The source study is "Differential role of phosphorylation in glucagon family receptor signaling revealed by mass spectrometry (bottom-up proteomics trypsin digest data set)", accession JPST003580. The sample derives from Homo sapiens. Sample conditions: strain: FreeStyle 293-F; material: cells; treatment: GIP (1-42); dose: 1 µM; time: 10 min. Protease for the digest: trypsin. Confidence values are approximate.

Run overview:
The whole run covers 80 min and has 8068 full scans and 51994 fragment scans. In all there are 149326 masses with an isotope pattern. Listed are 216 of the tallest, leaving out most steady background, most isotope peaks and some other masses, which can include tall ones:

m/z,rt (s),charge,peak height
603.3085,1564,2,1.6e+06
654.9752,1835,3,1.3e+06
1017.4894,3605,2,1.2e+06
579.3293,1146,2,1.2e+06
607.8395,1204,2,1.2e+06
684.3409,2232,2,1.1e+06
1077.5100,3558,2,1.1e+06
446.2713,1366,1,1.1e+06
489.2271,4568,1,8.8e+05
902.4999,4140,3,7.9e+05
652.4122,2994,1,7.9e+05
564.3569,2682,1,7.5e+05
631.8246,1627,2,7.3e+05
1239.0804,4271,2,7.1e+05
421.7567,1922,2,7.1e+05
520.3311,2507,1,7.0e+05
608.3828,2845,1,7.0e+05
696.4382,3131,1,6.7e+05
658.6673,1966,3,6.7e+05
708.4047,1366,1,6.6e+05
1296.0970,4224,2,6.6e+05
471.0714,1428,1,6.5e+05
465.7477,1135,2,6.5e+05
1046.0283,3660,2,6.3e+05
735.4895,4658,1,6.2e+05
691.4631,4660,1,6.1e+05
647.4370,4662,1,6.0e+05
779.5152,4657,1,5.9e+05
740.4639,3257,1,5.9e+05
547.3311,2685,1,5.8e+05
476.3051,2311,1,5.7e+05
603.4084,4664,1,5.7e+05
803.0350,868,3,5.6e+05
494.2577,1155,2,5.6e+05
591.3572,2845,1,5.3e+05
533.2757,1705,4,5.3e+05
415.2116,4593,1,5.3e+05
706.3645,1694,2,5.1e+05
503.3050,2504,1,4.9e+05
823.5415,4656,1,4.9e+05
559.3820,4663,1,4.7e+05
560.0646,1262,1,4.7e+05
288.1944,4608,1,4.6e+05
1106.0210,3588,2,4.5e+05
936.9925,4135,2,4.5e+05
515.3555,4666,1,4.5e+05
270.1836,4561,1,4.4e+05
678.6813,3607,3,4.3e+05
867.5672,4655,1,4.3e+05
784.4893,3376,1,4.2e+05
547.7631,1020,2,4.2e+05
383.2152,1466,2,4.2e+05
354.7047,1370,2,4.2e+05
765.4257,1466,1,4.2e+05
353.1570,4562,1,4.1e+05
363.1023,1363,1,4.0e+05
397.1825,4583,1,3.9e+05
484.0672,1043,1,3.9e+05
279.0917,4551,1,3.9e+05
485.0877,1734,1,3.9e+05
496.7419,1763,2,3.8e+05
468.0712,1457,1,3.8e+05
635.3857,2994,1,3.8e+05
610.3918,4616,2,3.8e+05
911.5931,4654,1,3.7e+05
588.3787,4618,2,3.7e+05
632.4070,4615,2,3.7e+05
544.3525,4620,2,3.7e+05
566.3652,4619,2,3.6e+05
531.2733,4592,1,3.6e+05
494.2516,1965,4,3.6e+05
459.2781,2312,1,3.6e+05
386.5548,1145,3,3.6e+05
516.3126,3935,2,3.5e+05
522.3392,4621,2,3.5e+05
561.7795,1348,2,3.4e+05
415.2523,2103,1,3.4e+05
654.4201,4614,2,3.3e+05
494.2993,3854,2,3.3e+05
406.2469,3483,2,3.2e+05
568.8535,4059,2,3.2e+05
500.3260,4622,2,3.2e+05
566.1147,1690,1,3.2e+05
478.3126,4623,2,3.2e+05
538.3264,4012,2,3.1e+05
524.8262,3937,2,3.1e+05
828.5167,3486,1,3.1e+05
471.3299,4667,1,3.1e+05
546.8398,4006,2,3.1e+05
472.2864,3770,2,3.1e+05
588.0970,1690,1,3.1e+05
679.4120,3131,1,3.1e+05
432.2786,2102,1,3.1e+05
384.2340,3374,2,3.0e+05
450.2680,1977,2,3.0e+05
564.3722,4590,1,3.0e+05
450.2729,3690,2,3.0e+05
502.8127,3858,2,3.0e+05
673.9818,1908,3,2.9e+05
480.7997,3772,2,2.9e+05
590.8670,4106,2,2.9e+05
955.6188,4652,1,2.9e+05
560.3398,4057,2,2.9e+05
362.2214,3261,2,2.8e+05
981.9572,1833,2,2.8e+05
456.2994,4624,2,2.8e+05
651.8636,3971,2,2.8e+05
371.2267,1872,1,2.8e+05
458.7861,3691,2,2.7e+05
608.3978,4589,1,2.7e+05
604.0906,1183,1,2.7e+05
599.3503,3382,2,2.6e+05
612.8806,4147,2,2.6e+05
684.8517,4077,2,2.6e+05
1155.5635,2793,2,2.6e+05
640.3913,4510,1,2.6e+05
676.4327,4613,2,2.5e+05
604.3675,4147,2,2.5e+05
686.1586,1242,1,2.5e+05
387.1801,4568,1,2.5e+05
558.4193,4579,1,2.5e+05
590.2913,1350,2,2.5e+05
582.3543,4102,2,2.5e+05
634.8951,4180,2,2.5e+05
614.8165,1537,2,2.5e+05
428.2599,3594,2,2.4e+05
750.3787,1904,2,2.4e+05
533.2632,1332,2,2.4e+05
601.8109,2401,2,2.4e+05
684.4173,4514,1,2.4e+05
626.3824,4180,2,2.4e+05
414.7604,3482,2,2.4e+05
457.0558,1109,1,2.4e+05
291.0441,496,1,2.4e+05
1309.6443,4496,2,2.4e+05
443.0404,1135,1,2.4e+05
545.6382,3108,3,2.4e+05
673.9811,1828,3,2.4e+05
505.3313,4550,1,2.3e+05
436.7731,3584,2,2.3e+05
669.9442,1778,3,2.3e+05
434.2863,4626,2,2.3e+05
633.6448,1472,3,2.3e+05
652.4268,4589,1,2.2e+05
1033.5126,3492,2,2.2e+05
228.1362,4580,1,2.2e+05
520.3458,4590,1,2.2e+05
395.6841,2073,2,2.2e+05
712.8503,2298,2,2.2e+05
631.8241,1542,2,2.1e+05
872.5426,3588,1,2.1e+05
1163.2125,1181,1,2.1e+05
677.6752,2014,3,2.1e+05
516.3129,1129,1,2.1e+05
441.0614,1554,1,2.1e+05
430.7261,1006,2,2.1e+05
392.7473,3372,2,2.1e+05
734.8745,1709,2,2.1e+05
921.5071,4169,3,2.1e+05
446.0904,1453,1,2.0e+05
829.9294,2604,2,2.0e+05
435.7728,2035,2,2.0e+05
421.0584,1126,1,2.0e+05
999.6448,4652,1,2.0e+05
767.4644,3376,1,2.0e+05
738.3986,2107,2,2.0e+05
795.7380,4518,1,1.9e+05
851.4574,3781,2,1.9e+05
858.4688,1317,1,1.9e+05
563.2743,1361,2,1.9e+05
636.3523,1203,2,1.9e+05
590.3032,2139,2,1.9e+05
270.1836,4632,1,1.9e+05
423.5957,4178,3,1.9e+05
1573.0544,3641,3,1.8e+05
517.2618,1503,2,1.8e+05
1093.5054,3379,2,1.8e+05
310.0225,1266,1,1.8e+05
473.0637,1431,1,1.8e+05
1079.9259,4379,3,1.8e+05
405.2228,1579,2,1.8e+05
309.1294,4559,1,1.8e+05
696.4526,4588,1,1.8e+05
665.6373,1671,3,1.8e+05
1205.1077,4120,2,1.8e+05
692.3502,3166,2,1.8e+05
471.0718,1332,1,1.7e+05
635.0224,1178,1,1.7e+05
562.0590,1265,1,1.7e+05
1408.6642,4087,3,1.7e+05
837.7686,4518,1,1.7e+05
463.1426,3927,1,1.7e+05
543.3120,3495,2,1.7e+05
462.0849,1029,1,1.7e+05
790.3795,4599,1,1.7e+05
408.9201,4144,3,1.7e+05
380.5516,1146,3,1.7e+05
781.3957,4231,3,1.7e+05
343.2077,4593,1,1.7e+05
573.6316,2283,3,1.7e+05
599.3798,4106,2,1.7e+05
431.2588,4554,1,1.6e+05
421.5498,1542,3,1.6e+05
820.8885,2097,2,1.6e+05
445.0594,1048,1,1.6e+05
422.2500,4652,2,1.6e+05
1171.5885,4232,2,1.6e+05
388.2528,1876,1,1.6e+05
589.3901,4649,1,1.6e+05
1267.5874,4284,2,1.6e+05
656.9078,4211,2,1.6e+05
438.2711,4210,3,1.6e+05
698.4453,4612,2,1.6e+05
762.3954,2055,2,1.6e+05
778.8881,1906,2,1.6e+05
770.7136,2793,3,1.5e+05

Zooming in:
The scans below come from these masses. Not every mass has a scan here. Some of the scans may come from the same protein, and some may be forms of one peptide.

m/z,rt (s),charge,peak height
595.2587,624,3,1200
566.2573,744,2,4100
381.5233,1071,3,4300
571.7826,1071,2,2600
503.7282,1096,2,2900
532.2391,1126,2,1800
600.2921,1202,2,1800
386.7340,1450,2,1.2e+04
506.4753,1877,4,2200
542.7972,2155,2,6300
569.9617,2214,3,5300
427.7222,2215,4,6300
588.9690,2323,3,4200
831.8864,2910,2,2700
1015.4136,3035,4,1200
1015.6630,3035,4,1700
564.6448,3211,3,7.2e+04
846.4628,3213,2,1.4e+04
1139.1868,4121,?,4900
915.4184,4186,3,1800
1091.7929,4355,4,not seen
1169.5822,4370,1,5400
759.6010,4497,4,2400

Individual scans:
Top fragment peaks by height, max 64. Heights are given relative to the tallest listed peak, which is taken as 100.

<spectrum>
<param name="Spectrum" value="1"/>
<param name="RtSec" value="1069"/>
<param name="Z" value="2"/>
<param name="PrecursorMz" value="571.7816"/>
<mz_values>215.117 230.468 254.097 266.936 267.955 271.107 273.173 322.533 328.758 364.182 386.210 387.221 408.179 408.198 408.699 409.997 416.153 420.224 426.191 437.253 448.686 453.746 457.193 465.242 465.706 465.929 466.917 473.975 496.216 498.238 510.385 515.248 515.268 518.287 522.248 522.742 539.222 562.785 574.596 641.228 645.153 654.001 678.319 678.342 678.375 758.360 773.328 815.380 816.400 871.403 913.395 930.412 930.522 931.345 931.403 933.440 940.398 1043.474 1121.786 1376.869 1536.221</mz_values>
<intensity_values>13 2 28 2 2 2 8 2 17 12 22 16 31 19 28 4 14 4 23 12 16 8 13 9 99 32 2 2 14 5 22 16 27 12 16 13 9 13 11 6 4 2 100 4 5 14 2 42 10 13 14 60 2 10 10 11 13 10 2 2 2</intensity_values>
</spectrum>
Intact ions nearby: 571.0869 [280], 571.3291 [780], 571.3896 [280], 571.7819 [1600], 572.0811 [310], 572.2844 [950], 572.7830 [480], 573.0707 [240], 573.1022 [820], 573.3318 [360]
ID: DLVHGNVC(+57.02)TK
Confidence in the match: fairly high, 85%
Lower-ranked matches: something unlisted, very low, 15%
Protein: Tyrosine-protein kinase JAK1 (JAK1, P23458)
Peak annotations: 408.20 (y3), 437.25 (a4), 465.24 (b4), 562.79 (prec-H2O^2+), 678.32 (y6), 815.38 (y7)

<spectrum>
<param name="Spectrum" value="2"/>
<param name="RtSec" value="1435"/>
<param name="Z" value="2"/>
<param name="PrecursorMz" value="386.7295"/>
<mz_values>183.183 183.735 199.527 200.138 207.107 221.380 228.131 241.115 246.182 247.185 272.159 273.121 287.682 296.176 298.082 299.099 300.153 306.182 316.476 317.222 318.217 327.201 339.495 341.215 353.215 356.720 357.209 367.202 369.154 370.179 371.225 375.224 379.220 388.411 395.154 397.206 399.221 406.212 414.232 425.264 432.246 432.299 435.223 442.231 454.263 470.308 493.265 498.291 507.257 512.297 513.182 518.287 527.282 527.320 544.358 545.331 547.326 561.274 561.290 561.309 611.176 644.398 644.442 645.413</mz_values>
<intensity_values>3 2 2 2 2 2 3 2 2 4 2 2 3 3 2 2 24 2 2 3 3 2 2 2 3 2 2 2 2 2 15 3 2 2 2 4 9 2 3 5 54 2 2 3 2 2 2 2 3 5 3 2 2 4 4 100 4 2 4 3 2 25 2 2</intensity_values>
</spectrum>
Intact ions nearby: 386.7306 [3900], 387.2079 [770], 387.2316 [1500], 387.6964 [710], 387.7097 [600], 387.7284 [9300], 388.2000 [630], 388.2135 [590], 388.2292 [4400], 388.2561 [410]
ID: (+57.02)-AVLGEVK
Confidence in the match: fairly high, 85%
Lower-ranked matches: something unlisted, very low, 15%
Protein: Elongation factor 1-gamma (EEF1G, P26641)
Peak annotations: 200.14 (a2), 228.13 (b2), 246.18 (y2), 300.15 (int. LGE), 341.22 (b3), 357.21 (y3-H2O), 375.22 (y3), 399.22 (int. VLGE), 414.23 (y4-H2O), 432.25 (y4), 527.28 (b5), 527.32 (y5-H2O), 545.33 (y5), 644.40 (y6)

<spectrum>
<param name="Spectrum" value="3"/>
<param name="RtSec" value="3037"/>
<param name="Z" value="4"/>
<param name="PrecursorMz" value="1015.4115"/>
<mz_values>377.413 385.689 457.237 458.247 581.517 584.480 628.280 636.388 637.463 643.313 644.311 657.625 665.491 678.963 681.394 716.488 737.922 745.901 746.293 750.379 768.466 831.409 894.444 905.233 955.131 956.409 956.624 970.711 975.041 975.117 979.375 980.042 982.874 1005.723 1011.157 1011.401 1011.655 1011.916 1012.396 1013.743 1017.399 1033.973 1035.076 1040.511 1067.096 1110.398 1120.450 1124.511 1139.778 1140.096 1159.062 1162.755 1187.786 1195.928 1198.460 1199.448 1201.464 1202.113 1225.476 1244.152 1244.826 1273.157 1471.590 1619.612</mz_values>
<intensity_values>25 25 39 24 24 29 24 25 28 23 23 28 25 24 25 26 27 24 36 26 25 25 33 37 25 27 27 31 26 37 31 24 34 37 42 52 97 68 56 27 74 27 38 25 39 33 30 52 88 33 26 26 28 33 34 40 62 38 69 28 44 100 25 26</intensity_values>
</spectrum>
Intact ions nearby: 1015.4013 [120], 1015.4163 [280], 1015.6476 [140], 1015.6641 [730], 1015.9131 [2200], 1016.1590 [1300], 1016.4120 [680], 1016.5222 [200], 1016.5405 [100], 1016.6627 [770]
ID: LQSGAWGC(+57.02)C(+57.02)PFTQAVC(+57.02)C(+57.02)EDHIHC(+57.02)C(+57.02)PAGFTC(+57.02)DTQK
Confidence in the match: fairly high, 90%
Protein: Progranulin (GRN, P28799)
Peak annotations: 457.24 (b5), 643.31 (b6), 956.41 (y8), 1011.16 (prec-NH3^4+), 1011.40 (b25^3+), 1013.74 (y25^3+), 1035.08 (b26^3+), 1067.10 (y26^3+), 1120.45 (y27^3+), 1124.51 (y10), 1198.46 (y19^2+), 1201.46 (y29^3+), 1244.15 (y31^3+), 1273.16 (y32^3+), 1471.59 (y24^2+)

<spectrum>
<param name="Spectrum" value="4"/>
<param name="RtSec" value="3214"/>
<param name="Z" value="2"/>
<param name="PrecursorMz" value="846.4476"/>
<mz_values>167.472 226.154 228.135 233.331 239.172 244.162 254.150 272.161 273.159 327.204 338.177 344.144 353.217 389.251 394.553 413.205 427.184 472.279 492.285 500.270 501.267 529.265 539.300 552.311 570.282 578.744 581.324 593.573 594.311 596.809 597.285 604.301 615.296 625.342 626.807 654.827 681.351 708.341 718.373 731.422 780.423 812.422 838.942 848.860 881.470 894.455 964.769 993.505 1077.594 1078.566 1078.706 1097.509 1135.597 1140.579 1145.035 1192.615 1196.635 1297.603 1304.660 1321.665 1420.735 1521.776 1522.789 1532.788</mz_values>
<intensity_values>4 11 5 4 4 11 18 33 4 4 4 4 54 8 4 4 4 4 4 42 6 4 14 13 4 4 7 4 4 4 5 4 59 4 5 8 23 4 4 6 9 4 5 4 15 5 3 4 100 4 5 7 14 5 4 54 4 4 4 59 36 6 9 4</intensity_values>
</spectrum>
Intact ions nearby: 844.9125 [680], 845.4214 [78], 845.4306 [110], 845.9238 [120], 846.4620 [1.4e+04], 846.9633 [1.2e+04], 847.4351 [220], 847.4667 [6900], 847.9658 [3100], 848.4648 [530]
ID: (+57.02)-LTVEDPVTVEYITR
Confidence in the match: fairly high, 85%
Lower-ranked matches: something unlisted, very low, 15%
Protein: Proteasome subunit alpha type-7 (PSMA7, O14818) (or a close relative)
Peak annotations: 244.16 (a2), 254.15 (b2-H2O), 272.16 (b2), 344.14 (int. VED), 353.22 (b3-H2O), 389.25 (y3), 413.21 (int. DPVT), 472.28 (a4), 500.27 (b4), 539.30 (y9^2+), 552.31 (y4), 596.81 (y10^2+), 597.29 (b5-H2O), 615.30 (b5), 681.35 (y5), 780.42 (y6), 881.47 (y7), 894.46 (b8-H2O), 1077.59 (y9), 1140.58 (b10), 1192.62 (y10), 1321.67 (y11), 1420.74 (y12), 1521.78 (y13), 1522.79 (y13 M+1)

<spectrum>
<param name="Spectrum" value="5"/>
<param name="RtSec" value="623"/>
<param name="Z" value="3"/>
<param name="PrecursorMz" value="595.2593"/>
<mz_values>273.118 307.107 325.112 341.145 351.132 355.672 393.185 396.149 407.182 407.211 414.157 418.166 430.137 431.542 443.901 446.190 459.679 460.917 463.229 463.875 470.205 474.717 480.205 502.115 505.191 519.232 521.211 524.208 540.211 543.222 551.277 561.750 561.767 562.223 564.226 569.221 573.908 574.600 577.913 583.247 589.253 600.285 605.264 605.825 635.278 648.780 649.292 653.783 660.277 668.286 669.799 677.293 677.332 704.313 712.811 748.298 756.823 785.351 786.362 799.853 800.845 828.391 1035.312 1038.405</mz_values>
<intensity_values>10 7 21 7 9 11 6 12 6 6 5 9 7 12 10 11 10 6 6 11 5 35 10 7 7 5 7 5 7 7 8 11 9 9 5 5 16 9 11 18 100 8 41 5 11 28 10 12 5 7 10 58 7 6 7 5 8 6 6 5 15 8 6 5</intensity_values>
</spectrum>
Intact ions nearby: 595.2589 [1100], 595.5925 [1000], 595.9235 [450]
ID: QGSSAGSSSSYGQHGSGSR
Confidence in the match: high, 99%
Protein: Hornerin (HRNR, Q86YZ3), a common contaminant
Peak annotations: 273.12 (b3), 355.67 (y7-H2O^2+), 393.19 (y8^2+), 414.16 (b5-NH3), 463.23 (y5), 470.21 (b6-H2O), 474.72 (y9^2+), 561.75 (y11^2+), 589.25 (prec-H2O^3+), 600.29 (y6), 605.26 (y12^2+), 648.78 (y13^2+), 668.29 (y14-H2O^2+), 677.29 (y14^2+), 712.81 (y15^2+), 799.85 (y17^2+), 1038.41 (b12-H2O)

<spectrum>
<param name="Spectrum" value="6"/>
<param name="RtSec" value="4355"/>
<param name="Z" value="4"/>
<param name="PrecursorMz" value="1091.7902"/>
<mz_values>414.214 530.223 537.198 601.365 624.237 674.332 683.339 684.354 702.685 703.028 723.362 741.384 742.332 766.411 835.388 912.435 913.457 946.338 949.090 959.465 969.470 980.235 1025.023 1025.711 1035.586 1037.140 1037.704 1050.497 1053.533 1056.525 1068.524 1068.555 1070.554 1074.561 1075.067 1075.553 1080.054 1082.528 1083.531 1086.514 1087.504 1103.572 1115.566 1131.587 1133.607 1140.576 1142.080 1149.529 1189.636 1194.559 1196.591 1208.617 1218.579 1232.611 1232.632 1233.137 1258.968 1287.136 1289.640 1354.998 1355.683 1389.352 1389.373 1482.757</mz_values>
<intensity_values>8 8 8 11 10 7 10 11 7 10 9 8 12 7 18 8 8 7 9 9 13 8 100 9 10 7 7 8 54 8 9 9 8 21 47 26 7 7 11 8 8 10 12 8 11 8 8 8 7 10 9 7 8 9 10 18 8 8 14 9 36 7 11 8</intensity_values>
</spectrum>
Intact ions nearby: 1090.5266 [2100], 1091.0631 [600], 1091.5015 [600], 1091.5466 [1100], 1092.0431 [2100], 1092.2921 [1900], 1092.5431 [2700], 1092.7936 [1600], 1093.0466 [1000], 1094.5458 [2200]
ID: (+57.02)-GSTPEAAAQVVQWVSFADSDIVPPASTWVFPTLGIM(+15.99)HHNK
Confidence in the match: very low, 25%
Lower-ranked matches: something unlisted, medium, 75%
Protein: Elongation factor 1-gamma (EEF1G, P26641), if the peptide is right
Peak annotations: 414.21 (int. VQW), 742.33 (b8), 835.39 (y7-NH3), 969.47 (b10), 1025.02 (y18^2+), 1068.52 (b11), 1074.56 (y19^2+), 1075.07 (y19^2+ M+1), 1196.59 (b12), 1289.64 (y23^2+), 1482.76 (y27-H2O^2+)

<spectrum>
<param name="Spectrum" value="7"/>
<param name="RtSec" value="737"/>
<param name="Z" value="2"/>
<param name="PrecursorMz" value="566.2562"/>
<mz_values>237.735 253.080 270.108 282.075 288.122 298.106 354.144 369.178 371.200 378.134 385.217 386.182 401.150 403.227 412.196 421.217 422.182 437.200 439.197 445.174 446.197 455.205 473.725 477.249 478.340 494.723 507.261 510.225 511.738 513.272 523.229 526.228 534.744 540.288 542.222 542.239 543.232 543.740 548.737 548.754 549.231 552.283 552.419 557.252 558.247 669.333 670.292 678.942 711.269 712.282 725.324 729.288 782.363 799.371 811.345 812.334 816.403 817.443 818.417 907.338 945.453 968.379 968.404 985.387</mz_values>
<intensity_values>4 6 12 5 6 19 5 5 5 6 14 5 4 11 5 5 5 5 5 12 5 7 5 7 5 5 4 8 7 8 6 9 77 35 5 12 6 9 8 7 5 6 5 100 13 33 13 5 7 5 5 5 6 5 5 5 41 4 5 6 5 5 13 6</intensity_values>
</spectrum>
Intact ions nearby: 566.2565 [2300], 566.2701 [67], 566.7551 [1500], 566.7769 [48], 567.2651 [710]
ID: E(+57.02)EFEHQQK
Confidence in the match: low, 40%
Lower-ranked matches: (+57.02)-EEFEHQQK, very low, 35%; EE(+57.02)FEHQQK, very low, 15%
Same sequence; the site is what is uncertain.
Protein: Heat shock cognate 71 kDa protein (HSPA8, P11142)
Peak annotations (top candidate): 288.12 (a2), 298.11 (b2-H2O), 385.22 (y3-H2O), 403.23 (y3), 445.17 (b3-H2O), 523.23 (int. EHQQ), 540.29 (y4), 542.24 (int. FEHQ), 557.25 (prec-H2O^2+), 669.33 (y5), 711.27 (b5-H2O), 729.29 (b5), 799.37 (y6-NH3), 816.40 (y6), 945.45 (y7), 968.38 (b7-NH3), 985.39 (b7)

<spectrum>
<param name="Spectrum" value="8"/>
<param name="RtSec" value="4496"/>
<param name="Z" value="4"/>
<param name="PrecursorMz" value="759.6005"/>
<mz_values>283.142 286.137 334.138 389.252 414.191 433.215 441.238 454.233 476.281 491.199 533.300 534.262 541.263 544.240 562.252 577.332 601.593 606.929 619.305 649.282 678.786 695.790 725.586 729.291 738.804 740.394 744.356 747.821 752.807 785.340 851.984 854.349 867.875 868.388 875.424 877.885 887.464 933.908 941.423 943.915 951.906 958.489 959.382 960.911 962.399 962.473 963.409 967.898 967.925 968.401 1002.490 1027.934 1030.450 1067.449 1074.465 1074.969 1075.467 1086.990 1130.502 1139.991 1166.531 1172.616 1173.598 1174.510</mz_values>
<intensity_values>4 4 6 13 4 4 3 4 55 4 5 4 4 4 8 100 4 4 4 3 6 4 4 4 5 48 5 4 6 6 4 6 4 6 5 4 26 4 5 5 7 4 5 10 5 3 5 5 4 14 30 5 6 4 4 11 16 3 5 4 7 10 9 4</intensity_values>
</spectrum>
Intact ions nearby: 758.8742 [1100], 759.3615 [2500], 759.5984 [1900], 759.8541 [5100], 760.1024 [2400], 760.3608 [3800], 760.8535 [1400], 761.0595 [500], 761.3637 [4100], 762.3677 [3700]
ID: TLSSSTQASIEIDSLYEGIDFYTSITR plus a calcium ion in place of two protons (+37.947 Da), site not determined
Confidence in the match: low, 40%
Lower-ranked matches: something unlisted, low, 60%
Protein: Heat shock cognate 71 kDa protein (HSPA8, P11142), if the peptide is right
Peak annotations: 389.25 (y3), 476.28 (y4), 577.33 (y5), 740.39 (y6), 887.46 (y7), 958.49 (b10-H2O), 1002.49 (y8), 1030.45 (y17^2+), 1086.99 (y18^2+), 1130.50 (y19^2+), 1172.62 (y10)

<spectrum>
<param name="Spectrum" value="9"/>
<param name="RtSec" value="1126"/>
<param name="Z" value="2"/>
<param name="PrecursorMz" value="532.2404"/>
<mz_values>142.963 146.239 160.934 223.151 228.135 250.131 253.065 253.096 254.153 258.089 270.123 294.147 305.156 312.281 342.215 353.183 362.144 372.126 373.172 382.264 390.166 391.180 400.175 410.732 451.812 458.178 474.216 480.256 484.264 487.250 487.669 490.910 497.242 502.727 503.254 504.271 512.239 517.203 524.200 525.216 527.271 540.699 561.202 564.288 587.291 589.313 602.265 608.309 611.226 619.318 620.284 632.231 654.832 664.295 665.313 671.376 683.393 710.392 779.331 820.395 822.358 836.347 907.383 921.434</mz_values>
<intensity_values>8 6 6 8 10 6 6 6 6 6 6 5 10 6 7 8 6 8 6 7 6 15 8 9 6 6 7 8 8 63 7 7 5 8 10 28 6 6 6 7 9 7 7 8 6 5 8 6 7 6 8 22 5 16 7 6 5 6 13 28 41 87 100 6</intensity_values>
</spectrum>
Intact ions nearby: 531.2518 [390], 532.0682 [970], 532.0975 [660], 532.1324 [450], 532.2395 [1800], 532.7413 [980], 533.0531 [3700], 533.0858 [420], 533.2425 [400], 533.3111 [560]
ID: (+57.02)-VAGDC(+57.02)LDEK
Confidence in the match: fairly high, 85%
Lower-ranked matches: something unlisted, very low, 15%
Protein: Leucine-rich repeat-containing protein 59 (LRRC59, Q96AG4)
Peak annotations: 228.14 (b2), 373.17 (y3-H2O), 390.17 (y6^2+), 391.18 (y3), 400.18 (b4), 504.27 (y4), 664.30 (y5), 779.33 (y6), 836.35 (y7), 907.38 (y8)

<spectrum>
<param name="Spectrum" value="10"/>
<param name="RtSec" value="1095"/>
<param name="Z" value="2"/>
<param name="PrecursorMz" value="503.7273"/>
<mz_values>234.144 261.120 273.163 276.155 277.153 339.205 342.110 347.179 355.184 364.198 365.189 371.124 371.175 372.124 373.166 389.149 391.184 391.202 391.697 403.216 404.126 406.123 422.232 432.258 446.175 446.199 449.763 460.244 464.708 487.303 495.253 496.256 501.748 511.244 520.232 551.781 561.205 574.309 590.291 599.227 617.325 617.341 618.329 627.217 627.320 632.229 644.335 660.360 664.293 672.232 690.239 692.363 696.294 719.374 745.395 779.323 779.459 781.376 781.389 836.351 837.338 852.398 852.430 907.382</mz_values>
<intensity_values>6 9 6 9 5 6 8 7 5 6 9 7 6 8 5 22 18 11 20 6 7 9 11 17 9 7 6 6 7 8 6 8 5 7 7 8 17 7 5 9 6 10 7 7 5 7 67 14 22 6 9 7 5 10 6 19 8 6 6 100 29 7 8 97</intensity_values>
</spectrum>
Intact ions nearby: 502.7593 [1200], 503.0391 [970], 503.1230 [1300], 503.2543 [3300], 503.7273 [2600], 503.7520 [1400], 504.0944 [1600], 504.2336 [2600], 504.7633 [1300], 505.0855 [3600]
Against scan 9, the neutral mass is about 57.03 Da lighter. Shared peaks include that scan's y3, y5, y6, y7 and y8.
ID: VAGDC(+57.02)LDEK
Confidence in the match: high, 99%
Protein: Leucine-rich repeat-containing protein 59 (LRRC59, Q96AG4)
Peak annotations: 276.16 (y2), 373.17 (y3-H2O), 389.15 (int. DC(+57.02)L), 391.18 (y3), 404.13 (int. AGDC(+57.02)), 664.29 (y5), 779.32 (y6), 836.35 (y7), 907.38 (y8)

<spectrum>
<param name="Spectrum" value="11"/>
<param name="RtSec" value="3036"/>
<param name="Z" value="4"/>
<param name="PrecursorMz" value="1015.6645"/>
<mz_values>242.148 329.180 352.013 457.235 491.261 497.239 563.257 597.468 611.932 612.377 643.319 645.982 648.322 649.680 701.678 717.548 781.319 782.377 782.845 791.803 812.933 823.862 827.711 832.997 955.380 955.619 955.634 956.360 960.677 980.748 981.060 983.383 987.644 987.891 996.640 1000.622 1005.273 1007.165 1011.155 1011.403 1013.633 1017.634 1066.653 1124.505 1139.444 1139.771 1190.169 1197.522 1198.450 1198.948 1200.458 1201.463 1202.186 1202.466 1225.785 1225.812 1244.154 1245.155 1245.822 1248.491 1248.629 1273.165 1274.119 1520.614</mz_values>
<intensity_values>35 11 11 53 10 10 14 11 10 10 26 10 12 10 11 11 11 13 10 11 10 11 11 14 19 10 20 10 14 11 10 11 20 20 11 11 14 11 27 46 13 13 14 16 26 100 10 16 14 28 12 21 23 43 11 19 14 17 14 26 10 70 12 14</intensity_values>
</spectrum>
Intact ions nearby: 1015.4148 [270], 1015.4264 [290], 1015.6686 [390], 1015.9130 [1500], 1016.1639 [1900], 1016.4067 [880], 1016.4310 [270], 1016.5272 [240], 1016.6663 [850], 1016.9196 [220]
ID: LQSGAWGC(+57.02)C(+57.02)PFTQAVC(+57.02)C(+57.02)EDHIHC(+57.02)C(+57.02)PAGFTC(+57.02)DTQK selected as M+1
Confidence in the match: low, 45%
Lower-ranked matches: LQSGAWGC(+57.02)C(+57.02)PFTQAVC(+57.02)C(+57.02)EDHIHC(+57.02)C(+57.02)PAGFTC(+57.02)DTQ(+0.98)K, very low, 5%; something unlisted, low, 50%
Deamidation and a 13C precursor both add about 1 Da.
Protein: Progranulin (GRN, P28799), if the peptide is right
Peak annotations (top candidate): 242.15 (b2), 329.18 (b3), 457.24 (b5), 643.32 (b6), 1011.16 (prec-NH3^4+), 1011.40 (b25^3+), 1124.51 (y10), 1139.44 (y28^3+), 1139.77 (y28^3+ M+1), 1198.45 (y19^2+), 1198.95 (y19^2+ M+1), 1201.46 (y29^3+), 1244.15 (y31^3+), 1273.17 (y32^3+)

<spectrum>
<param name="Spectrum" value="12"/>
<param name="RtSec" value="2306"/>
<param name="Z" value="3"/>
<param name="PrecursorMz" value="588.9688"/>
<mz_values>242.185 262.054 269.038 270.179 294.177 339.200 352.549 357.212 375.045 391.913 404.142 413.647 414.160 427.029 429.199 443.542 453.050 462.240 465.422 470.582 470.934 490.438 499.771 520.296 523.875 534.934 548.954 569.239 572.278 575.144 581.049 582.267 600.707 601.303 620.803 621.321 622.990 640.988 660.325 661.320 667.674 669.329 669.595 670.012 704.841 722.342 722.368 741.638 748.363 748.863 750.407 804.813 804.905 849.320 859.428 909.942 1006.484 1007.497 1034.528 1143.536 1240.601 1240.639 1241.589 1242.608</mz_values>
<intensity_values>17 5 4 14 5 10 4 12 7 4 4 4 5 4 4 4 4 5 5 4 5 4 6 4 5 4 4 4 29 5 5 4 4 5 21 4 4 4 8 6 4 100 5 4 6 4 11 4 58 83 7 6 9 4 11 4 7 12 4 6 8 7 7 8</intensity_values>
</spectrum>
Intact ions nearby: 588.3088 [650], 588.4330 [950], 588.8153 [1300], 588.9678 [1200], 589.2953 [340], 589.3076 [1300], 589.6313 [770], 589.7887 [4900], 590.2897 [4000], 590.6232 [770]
ID: (+57.02)-VLSAPPHFHFGQTNR
Confidence in the match: medium, 75%
Lower-ranked matches: something unlisted, very low, 25%
Protein: Elongation factor 1-gamma (EEF1G, P26641), if the peptide is right
Peak annotations: 242.19 (a2), 270.18 (b2), 339.20 (b3-H2O), 357.21 (b3), 572.28 (y9^2+), 620.80 (y10^2+), 660.33 (y11-H2O^2+), 669.33 (y11^2+), 704.84 (y12^2+), 722.37 (y6), 748.36 (y13^2+), 748.86 (y13^2+ M+1), 804.91 (y14^2+), 859.43 (y7), 1006.48 (y8), 1143.54 (y9), 1240.60 (y10)

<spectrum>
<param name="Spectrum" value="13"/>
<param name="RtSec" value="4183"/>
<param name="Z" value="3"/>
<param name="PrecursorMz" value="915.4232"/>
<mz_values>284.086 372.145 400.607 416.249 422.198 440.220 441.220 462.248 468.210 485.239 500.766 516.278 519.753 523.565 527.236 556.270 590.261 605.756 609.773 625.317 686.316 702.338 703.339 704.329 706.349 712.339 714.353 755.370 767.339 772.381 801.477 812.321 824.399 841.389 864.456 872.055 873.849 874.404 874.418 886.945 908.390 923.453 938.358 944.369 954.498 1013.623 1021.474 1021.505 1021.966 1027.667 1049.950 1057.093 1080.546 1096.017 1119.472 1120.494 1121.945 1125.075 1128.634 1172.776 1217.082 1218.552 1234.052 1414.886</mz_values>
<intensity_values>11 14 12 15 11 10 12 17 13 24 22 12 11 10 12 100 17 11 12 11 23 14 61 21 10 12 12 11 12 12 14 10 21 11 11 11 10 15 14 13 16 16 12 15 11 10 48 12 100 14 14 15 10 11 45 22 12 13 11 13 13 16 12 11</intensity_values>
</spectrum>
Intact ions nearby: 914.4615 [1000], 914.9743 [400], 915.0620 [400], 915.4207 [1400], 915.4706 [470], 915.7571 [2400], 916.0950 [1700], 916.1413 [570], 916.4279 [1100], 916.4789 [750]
ID: (+57.02)-GQELAFPLSPDWQVDYESYTWR
Confidence in the match: low, 40%
Lower-ranked matches: something unlisted, low, 60%
Protein: Elongation factor 1-gamma (EEF1G, P26641), if the peptide is right
Peak annotations: 372.15 (b3), 462.25 (y3), 468.21 (b4-NH3), 485.24 (b4), 556.27 (b5), 609.77 (y9^2+), 625.32 (y4), 686.32 (b6-NH3), 703.34 (b6), 712.34 (y5), 841.39 (y6), 1021.47 (y16^2+), 1080.55 (b10-NH3), 1119.47 (y8), 1218.55 (y9)

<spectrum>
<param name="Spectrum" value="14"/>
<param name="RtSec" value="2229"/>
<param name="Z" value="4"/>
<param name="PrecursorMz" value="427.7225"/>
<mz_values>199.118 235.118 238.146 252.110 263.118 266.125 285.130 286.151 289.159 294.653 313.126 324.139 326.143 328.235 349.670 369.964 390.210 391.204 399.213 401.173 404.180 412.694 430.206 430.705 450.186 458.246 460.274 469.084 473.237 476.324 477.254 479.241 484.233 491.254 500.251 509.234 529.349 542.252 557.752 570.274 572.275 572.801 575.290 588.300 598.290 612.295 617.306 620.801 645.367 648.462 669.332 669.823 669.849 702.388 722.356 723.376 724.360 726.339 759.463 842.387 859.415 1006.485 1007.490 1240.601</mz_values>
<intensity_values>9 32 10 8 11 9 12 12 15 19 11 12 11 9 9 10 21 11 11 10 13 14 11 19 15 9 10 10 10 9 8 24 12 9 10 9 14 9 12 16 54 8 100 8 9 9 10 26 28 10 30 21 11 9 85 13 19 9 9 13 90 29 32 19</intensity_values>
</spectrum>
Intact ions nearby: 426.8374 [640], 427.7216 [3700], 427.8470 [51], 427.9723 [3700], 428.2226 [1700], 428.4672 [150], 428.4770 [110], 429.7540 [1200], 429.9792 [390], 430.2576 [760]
ID: VLSAPPHFHFGQTNR
Confidence in the match: high, 99%
Protein: Elongation factor 1-gamma (EEF1G, P26641)
Peak annotations: 235.12 (int. PH), 289.16 (y2), 390.21 (y3), 430.21 (y7^2+), 479.24 (int. PPHF), 500.25 (y4-H2O), 572.28 (y9^2+), 575.29 (y5), 612.30 (y10-NH3^2+), 620.80 (y10^2+), 669.33 (y11^2+), 702.39 (b7), 722.36 (y6), 842.39 (y7-NH3), 859.42 (y7), 1006.49 (y8), 1007.49 (y8 M+1), 1240.60 (y10)

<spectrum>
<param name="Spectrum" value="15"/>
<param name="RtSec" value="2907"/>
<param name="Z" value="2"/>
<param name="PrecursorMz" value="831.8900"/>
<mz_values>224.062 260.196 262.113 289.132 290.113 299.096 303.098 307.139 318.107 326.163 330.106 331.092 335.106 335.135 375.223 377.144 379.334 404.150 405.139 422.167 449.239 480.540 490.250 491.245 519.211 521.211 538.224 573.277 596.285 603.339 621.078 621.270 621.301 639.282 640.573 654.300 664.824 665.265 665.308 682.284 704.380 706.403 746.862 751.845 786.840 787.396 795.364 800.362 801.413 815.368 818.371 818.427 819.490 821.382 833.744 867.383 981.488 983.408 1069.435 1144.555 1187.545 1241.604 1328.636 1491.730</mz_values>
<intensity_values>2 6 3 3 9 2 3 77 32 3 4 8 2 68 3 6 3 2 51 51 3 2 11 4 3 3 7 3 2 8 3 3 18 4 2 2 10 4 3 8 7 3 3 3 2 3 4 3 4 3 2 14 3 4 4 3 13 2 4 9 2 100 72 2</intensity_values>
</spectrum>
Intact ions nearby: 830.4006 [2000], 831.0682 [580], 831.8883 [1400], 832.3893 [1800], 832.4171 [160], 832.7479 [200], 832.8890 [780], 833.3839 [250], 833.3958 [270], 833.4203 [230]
ID: (+57.02)-NYSPYYNTIDDLK
Confidence in the match: low, 50%
Lower-ranked matches: something unlisted, low, 50%
Protein: Keratin, type I cytoskeletal 9 (KRT9, P35527) (or a close relative), a common contaminant, if the peptide is right
Peak annotations: 260.20 (y2), 307.14 (a2), 318.11 (b2-NH3), 335.14 (b2), 375.22 (y3), 404.15 (b3-H2O), 405.14 (b3-NH3), 422.17 (b3), 490.25 (y4), 491.25 (y8^2+), 519.21 (b4), 603.34 (y5), 621.30 (y10^2+), 664.82 (y11^2+), 665.27 (b5-NH3), 682.28 (b5), 704.38 (y6), 818.43 (y7), 981.49 (y8), 1144.56 (y9), 1241.60 (y10), 1328.64 (y11)

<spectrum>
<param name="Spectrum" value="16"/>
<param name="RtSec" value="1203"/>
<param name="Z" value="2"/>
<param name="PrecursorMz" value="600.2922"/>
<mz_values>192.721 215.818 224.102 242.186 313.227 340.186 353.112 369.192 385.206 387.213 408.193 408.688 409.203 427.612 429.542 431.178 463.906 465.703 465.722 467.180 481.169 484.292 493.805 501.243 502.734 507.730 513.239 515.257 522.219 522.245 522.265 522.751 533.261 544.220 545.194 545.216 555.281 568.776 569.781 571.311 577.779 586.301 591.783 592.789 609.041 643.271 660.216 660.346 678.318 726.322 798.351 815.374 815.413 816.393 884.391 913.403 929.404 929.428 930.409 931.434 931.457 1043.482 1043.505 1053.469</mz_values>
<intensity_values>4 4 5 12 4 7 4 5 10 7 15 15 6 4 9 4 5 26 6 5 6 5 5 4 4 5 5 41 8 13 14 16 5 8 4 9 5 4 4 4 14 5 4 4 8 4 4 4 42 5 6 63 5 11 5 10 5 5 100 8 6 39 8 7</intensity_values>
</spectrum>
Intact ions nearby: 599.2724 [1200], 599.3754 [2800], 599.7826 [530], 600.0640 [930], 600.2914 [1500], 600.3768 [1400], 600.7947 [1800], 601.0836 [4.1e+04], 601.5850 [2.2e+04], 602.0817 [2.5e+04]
ID: no reliable match

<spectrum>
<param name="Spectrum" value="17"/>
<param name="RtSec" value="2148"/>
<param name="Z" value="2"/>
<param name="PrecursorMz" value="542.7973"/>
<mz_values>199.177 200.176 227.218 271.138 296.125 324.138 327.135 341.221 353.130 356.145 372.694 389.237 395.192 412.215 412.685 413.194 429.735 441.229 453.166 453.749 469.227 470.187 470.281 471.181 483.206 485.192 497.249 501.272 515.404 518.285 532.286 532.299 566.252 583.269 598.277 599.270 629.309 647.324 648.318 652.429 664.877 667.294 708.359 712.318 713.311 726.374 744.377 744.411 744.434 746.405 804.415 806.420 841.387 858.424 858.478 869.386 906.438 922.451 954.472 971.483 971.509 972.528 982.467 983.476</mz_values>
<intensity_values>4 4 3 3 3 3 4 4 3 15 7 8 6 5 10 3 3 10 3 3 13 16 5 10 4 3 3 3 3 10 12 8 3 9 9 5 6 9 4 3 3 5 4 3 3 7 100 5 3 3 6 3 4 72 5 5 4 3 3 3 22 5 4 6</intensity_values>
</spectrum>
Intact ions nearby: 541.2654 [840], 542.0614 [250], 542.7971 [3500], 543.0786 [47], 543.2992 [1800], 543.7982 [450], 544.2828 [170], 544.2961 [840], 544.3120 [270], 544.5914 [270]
ID: ILNPEEIEK
Confidence in the match: high, 99%
Protein: Proteasome subunit alpha type-7 (PSMA7, O14818)
Peak annotations: 199.18 (a2), 341.22 (b3), 356.15 (int. PEE), 372.69 (y6^2+), 389.24 (y3), 470.19 (int. NPEE), 518.29 (y4), 598.28 (int. PEEIE), 629.31 (y5-H2O), 647.32 (y5), 726.37 (y6-H2O), 744.38 (y6), 841.39 (y7-NH3), 858.42 (y7), 954.47 (y8-NH3), 971.51 (y8)

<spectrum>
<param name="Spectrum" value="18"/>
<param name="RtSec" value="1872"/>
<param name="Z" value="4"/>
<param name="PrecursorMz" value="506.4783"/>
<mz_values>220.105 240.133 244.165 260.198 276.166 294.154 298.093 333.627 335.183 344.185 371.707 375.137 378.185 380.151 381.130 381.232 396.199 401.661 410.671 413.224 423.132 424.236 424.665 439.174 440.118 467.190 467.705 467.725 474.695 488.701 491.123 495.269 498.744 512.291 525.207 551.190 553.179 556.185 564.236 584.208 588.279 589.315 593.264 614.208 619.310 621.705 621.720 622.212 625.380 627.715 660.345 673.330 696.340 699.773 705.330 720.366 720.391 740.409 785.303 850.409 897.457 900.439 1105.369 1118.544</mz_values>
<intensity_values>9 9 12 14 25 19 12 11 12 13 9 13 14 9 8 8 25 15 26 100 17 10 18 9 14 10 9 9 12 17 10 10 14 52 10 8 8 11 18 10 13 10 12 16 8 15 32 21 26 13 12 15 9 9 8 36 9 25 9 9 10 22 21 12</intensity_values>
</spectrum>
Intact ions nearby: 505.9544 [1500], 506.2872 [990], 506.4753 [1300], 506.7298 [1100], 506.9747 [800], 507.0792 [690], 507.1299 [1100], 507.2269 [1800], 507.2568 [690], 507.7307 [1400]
ID: (+57.02)-VHC(+57.02)C(+57.02)PHGAFC(+57.02)DLVHTR
Confidence in the match: low, 60%
Lower-ranked matches: VH(+57.02)C(+57.02)C(+57.02)PHGAFC(+57.02)DLVHTR, very low, 15%; something unlisted, very low, 25%
Same sequence; the site is what is uncertain.
Protein: Progranulin (GRN, P28799), if the peptide is right
Peak annotations (top candidate): 276.17 (y2), 294.15 (b2), 298.09 (int. HC(+57.02)), 396.20 (y3-NH3), 413.22 (y3), 423.13 (int. FC(+57.02)D), 424.67 (b6^2+), 488.70 (b8^2+), 495.27 (y4-NH3), 512.29 (y4), 588.28 (y10^2+), 614.21 (b4), 625.38 (y5), 696.34 (y12-H2O^2+), 699.77 (b11^2+), 705.33 (y12^2+), 740.41 (y6), 900.44 (y7), 1118.54 (y9)

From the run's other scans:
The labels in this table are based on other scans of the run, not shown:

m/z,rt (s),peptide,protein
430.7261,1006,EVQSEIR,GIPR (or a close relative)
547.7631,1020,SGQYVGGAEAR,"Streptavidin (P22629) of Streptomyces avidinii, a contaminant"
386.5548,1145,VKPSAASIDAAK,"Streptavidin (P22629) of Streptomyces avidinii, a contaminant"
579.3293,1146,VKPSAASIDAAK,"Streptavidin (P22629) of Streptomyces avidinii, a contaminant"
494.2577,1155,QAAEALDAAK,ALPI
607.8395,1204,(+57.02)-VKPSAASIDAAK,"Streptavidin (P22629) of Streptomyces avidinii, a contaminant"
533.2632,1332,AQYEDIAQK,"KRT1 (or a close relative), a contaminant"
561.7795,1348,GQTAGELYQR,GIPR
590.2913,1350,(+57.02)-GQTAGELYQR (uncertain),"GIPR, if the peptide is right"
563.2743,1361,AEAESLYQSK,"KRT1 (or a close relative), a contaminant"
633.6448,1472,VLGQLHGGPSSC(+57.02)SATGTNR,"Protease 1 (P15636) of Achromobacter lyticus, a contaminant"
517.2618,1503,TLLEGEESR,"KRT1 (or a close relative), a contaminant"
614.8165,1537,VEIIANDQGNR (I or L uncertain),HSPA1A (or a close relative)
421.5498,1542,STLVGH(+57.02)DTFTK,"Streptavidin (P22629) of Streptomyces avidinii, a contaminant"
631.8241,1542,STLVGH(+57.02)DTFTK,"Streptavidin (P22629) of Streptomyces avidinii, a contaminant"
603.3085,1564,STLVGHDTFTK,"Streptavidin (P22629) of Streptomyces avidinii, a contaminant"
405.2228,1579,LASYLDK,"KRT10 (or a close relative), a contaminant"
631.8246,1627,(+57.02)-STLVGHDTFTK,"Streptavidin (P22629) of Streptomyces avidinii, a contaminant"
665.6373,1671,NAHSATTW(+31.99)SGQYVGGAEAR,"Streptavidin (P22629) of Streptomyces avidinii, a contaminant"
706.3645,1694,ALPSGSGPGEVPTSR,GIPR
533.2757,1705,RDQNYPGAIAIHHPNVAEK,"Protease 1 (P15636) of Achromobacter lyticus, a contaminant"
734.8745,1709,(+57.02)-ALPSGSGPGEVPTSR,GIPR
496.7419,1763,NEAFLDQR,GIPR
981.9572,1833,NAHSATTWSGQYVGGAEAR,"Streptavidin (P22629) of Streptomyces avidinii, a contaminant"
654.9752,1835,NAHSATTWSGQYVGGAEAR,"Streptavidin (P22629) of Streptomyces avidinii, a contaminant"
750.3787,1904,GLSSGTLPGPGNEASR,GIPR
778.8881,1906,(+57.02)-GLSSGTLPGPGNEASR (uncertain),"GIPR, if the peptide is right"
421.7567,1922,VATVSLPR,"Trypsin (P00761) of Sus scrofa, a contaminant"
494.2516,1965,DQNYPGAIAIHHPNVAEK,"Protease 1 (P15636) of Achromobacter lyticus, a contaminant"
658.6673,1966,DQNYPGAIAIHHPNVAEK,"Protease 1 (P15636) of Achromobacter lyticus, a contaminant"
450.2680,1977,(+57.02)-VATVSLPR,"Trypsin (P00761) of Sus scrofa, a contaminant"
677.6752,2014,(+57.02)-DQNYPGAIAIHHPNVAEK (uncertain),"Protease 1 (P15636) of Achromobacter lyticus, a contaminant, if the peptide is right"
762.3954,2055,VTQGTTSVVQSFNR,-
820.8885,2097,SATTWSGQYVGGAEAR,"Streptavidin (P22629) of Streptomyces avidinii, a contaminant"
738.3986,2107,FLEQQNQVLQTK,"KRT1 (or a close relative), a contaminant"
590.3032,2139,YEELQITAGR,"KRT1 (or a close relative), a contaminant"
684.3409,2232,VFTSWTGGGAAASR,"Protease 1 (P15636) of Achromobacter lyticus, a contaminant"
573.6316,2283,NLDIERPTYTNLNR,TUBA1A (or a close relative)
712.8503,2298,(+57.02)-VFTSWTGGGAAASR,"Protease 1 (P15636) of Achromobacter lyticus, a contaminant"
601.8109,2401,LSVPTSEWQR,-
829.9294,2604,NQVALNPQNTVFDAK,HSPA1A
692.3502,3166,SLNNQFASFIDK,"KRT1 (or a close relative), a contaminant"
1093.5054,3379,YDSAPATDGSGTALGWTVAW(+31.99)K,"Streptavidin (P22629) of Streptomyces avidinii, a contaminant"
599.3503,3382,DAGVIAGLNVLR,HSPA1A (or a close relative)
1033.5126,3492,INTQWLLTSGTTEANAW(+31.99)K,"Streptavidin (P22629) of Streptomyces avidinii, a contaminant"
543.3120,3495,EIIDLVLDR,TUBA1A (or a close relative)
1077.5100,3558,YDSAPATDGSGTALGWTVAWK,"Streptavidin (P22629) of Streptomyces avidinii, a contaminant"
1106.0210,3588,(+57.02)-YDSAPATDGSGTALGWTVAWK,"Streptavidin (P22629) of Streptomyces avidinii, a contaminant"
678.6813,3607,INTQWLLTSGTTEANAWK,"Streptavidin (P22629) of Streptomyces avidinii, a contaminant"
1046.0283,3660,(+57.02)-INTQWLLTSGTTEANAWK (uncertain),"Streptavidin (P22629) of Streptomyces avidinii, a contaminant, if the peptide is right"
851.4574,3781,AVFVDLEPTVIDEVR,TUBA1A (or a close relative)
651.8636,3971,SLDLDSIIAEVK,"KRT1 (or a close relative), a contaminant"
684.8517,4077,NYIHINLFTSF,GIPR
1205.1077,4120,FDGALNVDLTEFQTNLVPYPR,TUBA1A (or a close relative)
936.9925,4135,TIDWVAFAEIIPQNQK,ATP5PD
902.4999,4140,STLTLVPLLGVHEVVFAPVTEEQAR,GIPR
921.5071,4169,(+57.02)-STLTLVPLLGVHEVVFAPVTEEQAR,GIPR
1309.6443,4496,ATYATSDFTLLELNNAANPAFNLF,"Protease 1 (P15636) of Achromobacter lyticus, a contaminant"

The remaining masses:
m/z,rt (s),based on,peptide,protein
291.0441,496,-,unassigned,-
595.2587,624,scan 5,QGSSAGSSSSYGQHGSGSR,"HRNR, a contaminant"
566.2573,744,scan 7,E(+57.02)EFEHQQK (site uncertain),HSPA8
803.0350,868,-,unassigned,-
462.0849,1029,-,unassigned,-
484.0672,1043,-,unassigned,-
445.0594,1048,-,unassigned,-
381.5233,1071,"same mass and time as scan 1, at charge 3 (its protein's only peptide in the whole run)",DLVHGNVC(+57.02)TK,JAK1 (rests on one peptide)
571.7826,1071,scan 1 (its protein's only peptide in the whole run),DLVHGNVC(+57.02)TK,JAK1 (rests on one peptide)
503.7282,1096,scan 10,VAGDC(+57.02)LDEK,LRRC59
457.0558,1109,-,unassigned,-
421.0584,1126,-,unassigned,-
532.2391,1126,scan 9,(+57.02)-VAGDC(+57.02)LDEK,LRRC59
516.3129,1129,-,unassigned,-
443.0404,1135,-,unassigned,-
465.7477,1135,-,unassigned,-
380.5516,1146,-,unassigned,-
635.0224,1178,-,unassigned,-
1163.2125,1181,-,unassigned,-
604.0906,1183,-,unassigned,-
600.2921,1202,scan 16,unassigned,-
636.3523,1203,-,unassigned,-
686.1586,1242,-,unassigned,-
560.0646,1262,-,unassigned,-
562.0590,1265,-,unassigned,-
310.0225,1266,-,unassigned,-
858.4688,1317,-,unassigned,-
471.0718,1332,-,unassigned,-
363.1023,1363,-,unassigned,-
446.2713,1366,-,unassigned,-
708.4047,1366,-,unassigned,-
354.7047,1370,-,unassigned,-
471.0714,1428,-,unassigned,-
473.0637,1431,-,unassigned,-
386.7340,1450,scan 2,(+57.02)-AVLGEVK,EEF1G
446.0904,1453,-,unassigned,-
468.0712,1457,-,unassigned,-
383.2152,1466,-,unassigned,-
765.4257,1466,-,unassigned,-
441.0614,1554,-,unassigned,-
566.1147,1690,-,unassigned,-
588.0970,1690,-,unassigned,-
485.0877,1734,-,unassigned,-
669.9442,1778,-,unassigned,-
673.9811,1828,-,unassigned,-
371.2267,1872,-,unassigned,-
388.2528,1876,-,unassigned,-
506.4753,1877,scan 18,(+57.02)-VHC(+57.02)C(+57.02)PHGAFC(+57.02)DLVHTR (uncertain),"GRN, if the peptide is right"
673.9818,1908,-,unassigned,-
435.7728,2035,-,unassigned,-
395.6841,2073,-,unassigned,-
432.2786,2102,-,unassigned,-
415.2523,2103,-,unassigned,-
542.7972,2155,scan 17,ILNPEEIEK,PSMA7
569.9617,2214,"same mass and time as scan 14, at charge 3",VLSAPPHFHFGQTNR,EEF1G
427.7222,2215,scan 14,VLSAPPHFHFGQTNR,EEF1G
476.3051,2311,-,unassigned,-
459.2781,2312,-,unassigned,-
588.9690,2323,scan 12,(+57.02)-VLSAPPHFHFGQTNR (uncertain),"EEF1G, if the peptide is right"
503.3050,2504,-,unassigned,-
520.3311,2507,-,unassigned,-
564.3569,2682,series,"probably an ethoxylated polymer, one of a series 44.026 Da apart in neutral mass",-
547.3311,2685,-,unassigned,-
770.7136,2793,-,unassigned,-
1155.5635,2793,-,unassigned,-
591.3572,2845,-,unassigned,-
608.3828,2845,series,"probably an ethoxylated polymer, one of a series 44.026 Da apart in neutral mass",-
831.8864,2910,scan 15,(+57.02)-NYSPYYNTIDDLK (only a guess),"KRT9 (or a close relative), a contaminant, if the peptide is right"
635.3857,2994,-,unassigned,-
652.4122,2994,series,"probably an ethoxylated polymer, one of a series 44.026 Da apart in neutral mass",-
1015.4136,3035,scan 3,LQSGAWGC(+57.02)C(+57.02)PFTQAVC(+57.02)C(+57.02)EDHIHC(+57.02)C(+57.02)PAGFTC(+57.02)DTQK,GRN
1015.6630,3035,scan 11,LQSGAWGC(+57.02)C(+57.02)PFTQAVC(+57.02)C(+57.02)EDHIHC(+57.02)C(+57.02)PAGFTC(+57.02)DTQK selected as M+1 (only a guess),"GRN, if the peptide is right"
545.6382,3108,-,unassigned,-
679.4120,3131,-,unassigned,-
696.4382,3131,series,"probably an ethoxylated polymer, one of a series 44.026 Da apart in neutral mass",-
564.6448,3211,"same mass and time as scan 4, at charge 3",(+57.02)-LTVEDPVTVEYITR,PSMA7 (or a close relative)
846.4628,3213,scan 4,(+57.02)-LTVEDPVTVEYITR,PSMA7 (or a close relative)
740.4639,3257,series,"probably an ethoxylated polymer, one of a series 44.026 Da apart in neutral mass",-
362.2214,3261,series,"probably an ethoxylated polymer, one of a series 44.026 Da apart in neutral mass",-
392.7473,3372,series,"probably an ethoxylated polymer, one of a series 44.026 Da apart in neutral mass",-
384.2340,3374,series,"probably an ethoxylated polymer, one of a series 44.026 Da apart in neutral mass",-
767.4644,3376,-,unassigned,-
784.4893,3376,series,"probably an ethoxylated polymer, one of a series 44.026 Da apart in neutral mass",-
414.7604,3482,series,"probably an ethoxylated polymer, one of a series 44.026 Da apart in neutral mass",-
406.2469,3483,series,"probably an ethoxylated polymer, one of a series 44.026 Da apart in neutral mass",-
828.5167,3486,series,"probably an ethoxylated polymer, one of a series 44.026 Da apart in neutral mass",-
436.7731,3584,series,"probably an ethoxylated polymer, one of a series 44.026 Da apart in neutral mass",-
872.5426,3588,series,"probably an ethoxylated polymer, one of a series 44.026 Da apart in neutral mass",-
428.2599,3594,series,"probably an ethoxylated polymer, one of a series 44.026 Da apart in neutral mass",-
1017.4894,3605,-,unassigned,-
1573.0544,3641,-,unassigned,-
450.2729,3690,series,"probably an ethoxylated polymer, one of a series 44.026 Da apart in neutral mass",-
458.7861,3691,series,"probably an ethoxylated polymer, one of a series 44.026 Da apart in neutral mass",-
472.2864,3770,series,"probably an ethoxylated polymer, one of a series 44.026 Da apart in neutral mass",-
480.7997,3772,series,"probably an ethoxylated polymer, one of a series 44.026 Da apart in neutral mass",-
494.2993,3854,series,"probably an ethoxylated polymer, one of a series 44.026 Da apart in neutral mass",-
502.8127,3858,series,"probably an ethoxylated polymer, one of a series 44.026 Da apart in neutral mass",-
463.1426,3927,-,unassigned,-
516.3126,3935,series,"probably an ethoxylated polymer, one of a series 44.026 Da apart in neutral mass",-
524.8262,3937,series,"probably an ethoxylated polymer, one of a series 44.026 Da apart in neutral mass",-
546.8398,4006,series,"probably an ethoxylated polymer, one of a series 44.026 Da apart in neutral mass",-
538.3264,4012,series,"probably an ethoxylated polymer, one of a series 44.026 Da apart in neutral mass",-
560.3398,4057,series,"probably an ethoxylated polymer, one of a series 44.026 Da apart in neutral mass",-
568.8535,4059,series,"probably an ethoxylated polymer, one of a series 44.026 Da apart in neutral mass",-
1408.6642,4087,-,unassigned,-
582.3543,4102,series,"probably an ethoxylated polymer, one of a series 44.026 Da apart in neutral mass",-
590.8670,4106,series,"probably an ethoxylated polymer, one of a series 44.026 Da apart in neutral mass",-
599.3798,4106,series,"probably an ethoxylated polymer, one of a series 44.026 Da apart in neutral mass",-
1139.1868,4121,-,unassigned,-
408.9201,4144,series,"probably an ethoxylated polymer, one of a series 44.026 Da apart in neutral mass",-
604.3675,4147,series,"probably an ethoxylated polymer, one of a series 44.026 Da apart in neutral mass",-
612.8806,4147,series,"probably an ethoxylated polymer, one of a series 44.026 Da apart in neutral mass",-
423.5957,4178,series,"probably an ethoxylated polymer, one of a series 44.026 Da apart in neutral mass",-
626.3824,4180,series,"probably an ethoxylated polymer, one of a series 44.026 Da apart in neutral mass",-
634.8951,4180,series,"probably an ethoxylated polymer, one of a series 44.026 Da apart in neutral mass",-
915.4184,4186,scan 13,(+57.02)-GQELAFPLSPDWQVDYESYTWR (only a guess),"EEF1G, if the peptide is right"
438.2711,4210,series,"probably an ethoxylated polymer, one of a series 44.026 Da apart in neutral mass",-
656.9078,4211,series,"probably an ethoxylated polymer, one of a series 44.026 Da apart in neutral mass",-
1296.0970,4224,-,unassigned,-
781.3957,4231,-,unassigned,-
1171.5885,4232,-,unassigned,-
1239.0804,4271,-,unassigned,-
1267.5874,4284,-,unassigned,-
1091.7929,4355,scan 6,(+57.02)-GSTPEAAAQVVQWVSFADSDIVPPASTWVFPTLGIM(+15.99)HHNK (only a guess),"EEF1G, if the peptide is right"
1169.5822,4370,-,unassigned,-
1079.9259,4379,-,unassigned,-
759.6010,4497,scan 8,TLSSSTQASIEIDSLYEGIDFYTSITR with a calcium ion in place of two protons (+37.947 Da); the site is not settled (only a guess),"HSPA8, if the peptide is right"
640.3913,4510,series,"probably an ethoxylated polymer, one of a series 44.026 Da apart in neutral mass",-
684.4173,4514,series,"probably an ethoxylated polymer, one of a series 44.026 Da apart in neutral mass",-
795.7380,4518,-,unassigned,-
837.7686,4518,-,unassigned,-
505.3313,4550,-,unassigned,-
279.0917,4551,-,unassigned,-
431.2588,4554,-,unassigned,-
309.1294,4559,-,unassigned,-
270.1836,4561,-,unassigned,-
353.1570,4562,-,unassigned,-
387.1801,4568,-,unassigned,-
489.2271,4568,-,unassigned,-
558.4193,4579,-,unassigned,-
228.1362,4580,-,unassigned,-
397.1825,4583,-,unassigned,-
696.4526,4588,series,"probably an ethoxylated polymer, one of a series 44.026 Da apart in neutral mass",-
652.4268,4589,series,"probably an ethoxylated polymer, one of a series 44.026 Da apart in neutral mass",-
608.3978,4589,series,"probably an ethoxylated polymer, one of a series 44.026 Da apart in neutral mass",-
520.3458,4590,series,"probably an ethoxylated polymer, one of a series 44.026 Da apart in neutral mass",-
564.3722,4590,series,"probably an ethoxylated polymer, one of a series 44.026 Da apart in neutral mass",-
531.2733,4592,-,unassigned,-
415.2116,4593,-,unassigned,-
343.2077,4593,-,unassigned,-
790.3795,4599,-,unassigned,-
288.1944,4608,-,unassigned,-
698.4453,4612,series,"probably an ethoxylated polymer, one of a series 44.026 Da apart in neutral mass",-
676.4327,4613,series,"probably an ethoxylated polymer, one of a series 44.026 Da apart in neutral mass",-
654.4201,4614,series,"probably an ethoxylated polymer, one of a series 44.026 Da apart in neutral mass",-
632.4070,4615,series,"probably an ethoxylated polymer, one of a series 44.026 Da apart in neutral mass",-
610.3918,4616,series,"probably an ethoxylated polymer, one of a series 44.026 Da apart in neutral mass",-
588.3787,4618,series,"probably an ethoxylated polymer, one of a series 44.026 Da apart in neutral mass",-
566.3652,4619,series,"probably an ethoxylated polymer, one of a series 44.026 Da apart in neutral mass",-
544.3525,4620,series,"probably an ethoxylated polymer, one of a series 44.026 Da apart in neutral mass",-
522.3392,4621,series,"probably an ethoxylated polymer, one of a series 44.026 Da apart in neutral mass",-
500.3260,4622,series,"probably an ethoxylated polymer, one of a series 44.026 Da apart in neutral mass",-
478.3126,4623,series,"probably an ethoxylated polymer, one of a series 44.026 Da apart in neutral mass",-
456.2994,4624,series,"probably an ethoxylated polymer, one of a series 44.026 Da apart in neutral mass",-
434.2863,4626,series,"probably an ethoxylated polymer, one of a series 44.026 Da apart in neutral mass",-
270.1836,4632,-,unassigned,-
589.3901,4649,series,"probably an ethoxylated polymer, one of a series 44.026 Da apart in neutral mass",-
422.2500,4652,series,"probably an ethoxylated polymer, one of a series 44.026 Da apart in neutral mass",-
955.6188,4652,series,"probably an ethoxylated polymer, one of a series 44.026 Da apart in neutral mass",-
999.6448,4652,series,"probably an ethoxylated polymer, one of a series 44.026 Da apart in neutral mass",-
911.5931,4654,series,"probably an ethoxylated polymer, one of a series 44.026 Da apart in neutral mass",-
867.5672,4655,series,"probably an ethoxylated polymer, one of a series 44.026 Da apart in neutral mass",-
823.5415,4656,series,"probably an ethoxylated polymer, one of a series 44.026 Da apart in neutral mass",-
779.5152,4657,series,"probably an ethoxylated polymer, one of a series 44.026 Da apart in neutral mass",-
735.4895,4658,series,"probably an ethoxylated polymer, one of a series 44.026 Da apart in neutral mass",-
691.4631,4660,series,"probably an ethoxylated polymer, one of a series 44.026 Da apart in neutral mass",-
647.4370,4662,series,"probably an ethoxylated polymer, one of a series 44.026 Da apart in neutral mass",-
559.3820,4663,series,"probably an ethoxylated polymer, one of a series 44.026 Da apart in neutral mass",-
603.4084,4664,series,"probably an ethoxylated polymer, one of a series 44.026 Da apart in neutral mass",-
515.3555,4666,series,"probably an ethoxylated polymer, one of a series 44.026 Da apart in neutral mass",-
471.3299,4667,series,"probably an ethoxylated polymer, one of a series 44.026 Da apart in neutral mass",-

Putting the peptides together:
- Scans 2 and 14: 2 peptides of Elongation factor 1-gamma (EEF1G, P26641). These scans cover residues 31-45 and 202-208 of its 437 residues. Scans 6, 12 and 13 may belong here too.
- Scans 4 and 17: 2 peptides of Proteasome subunit alpha type-7 (PSMA7, O14818). These scans cover residues 96-109 and 219-227 of its 248 residues. 1 of the peptides could also come from a close relative.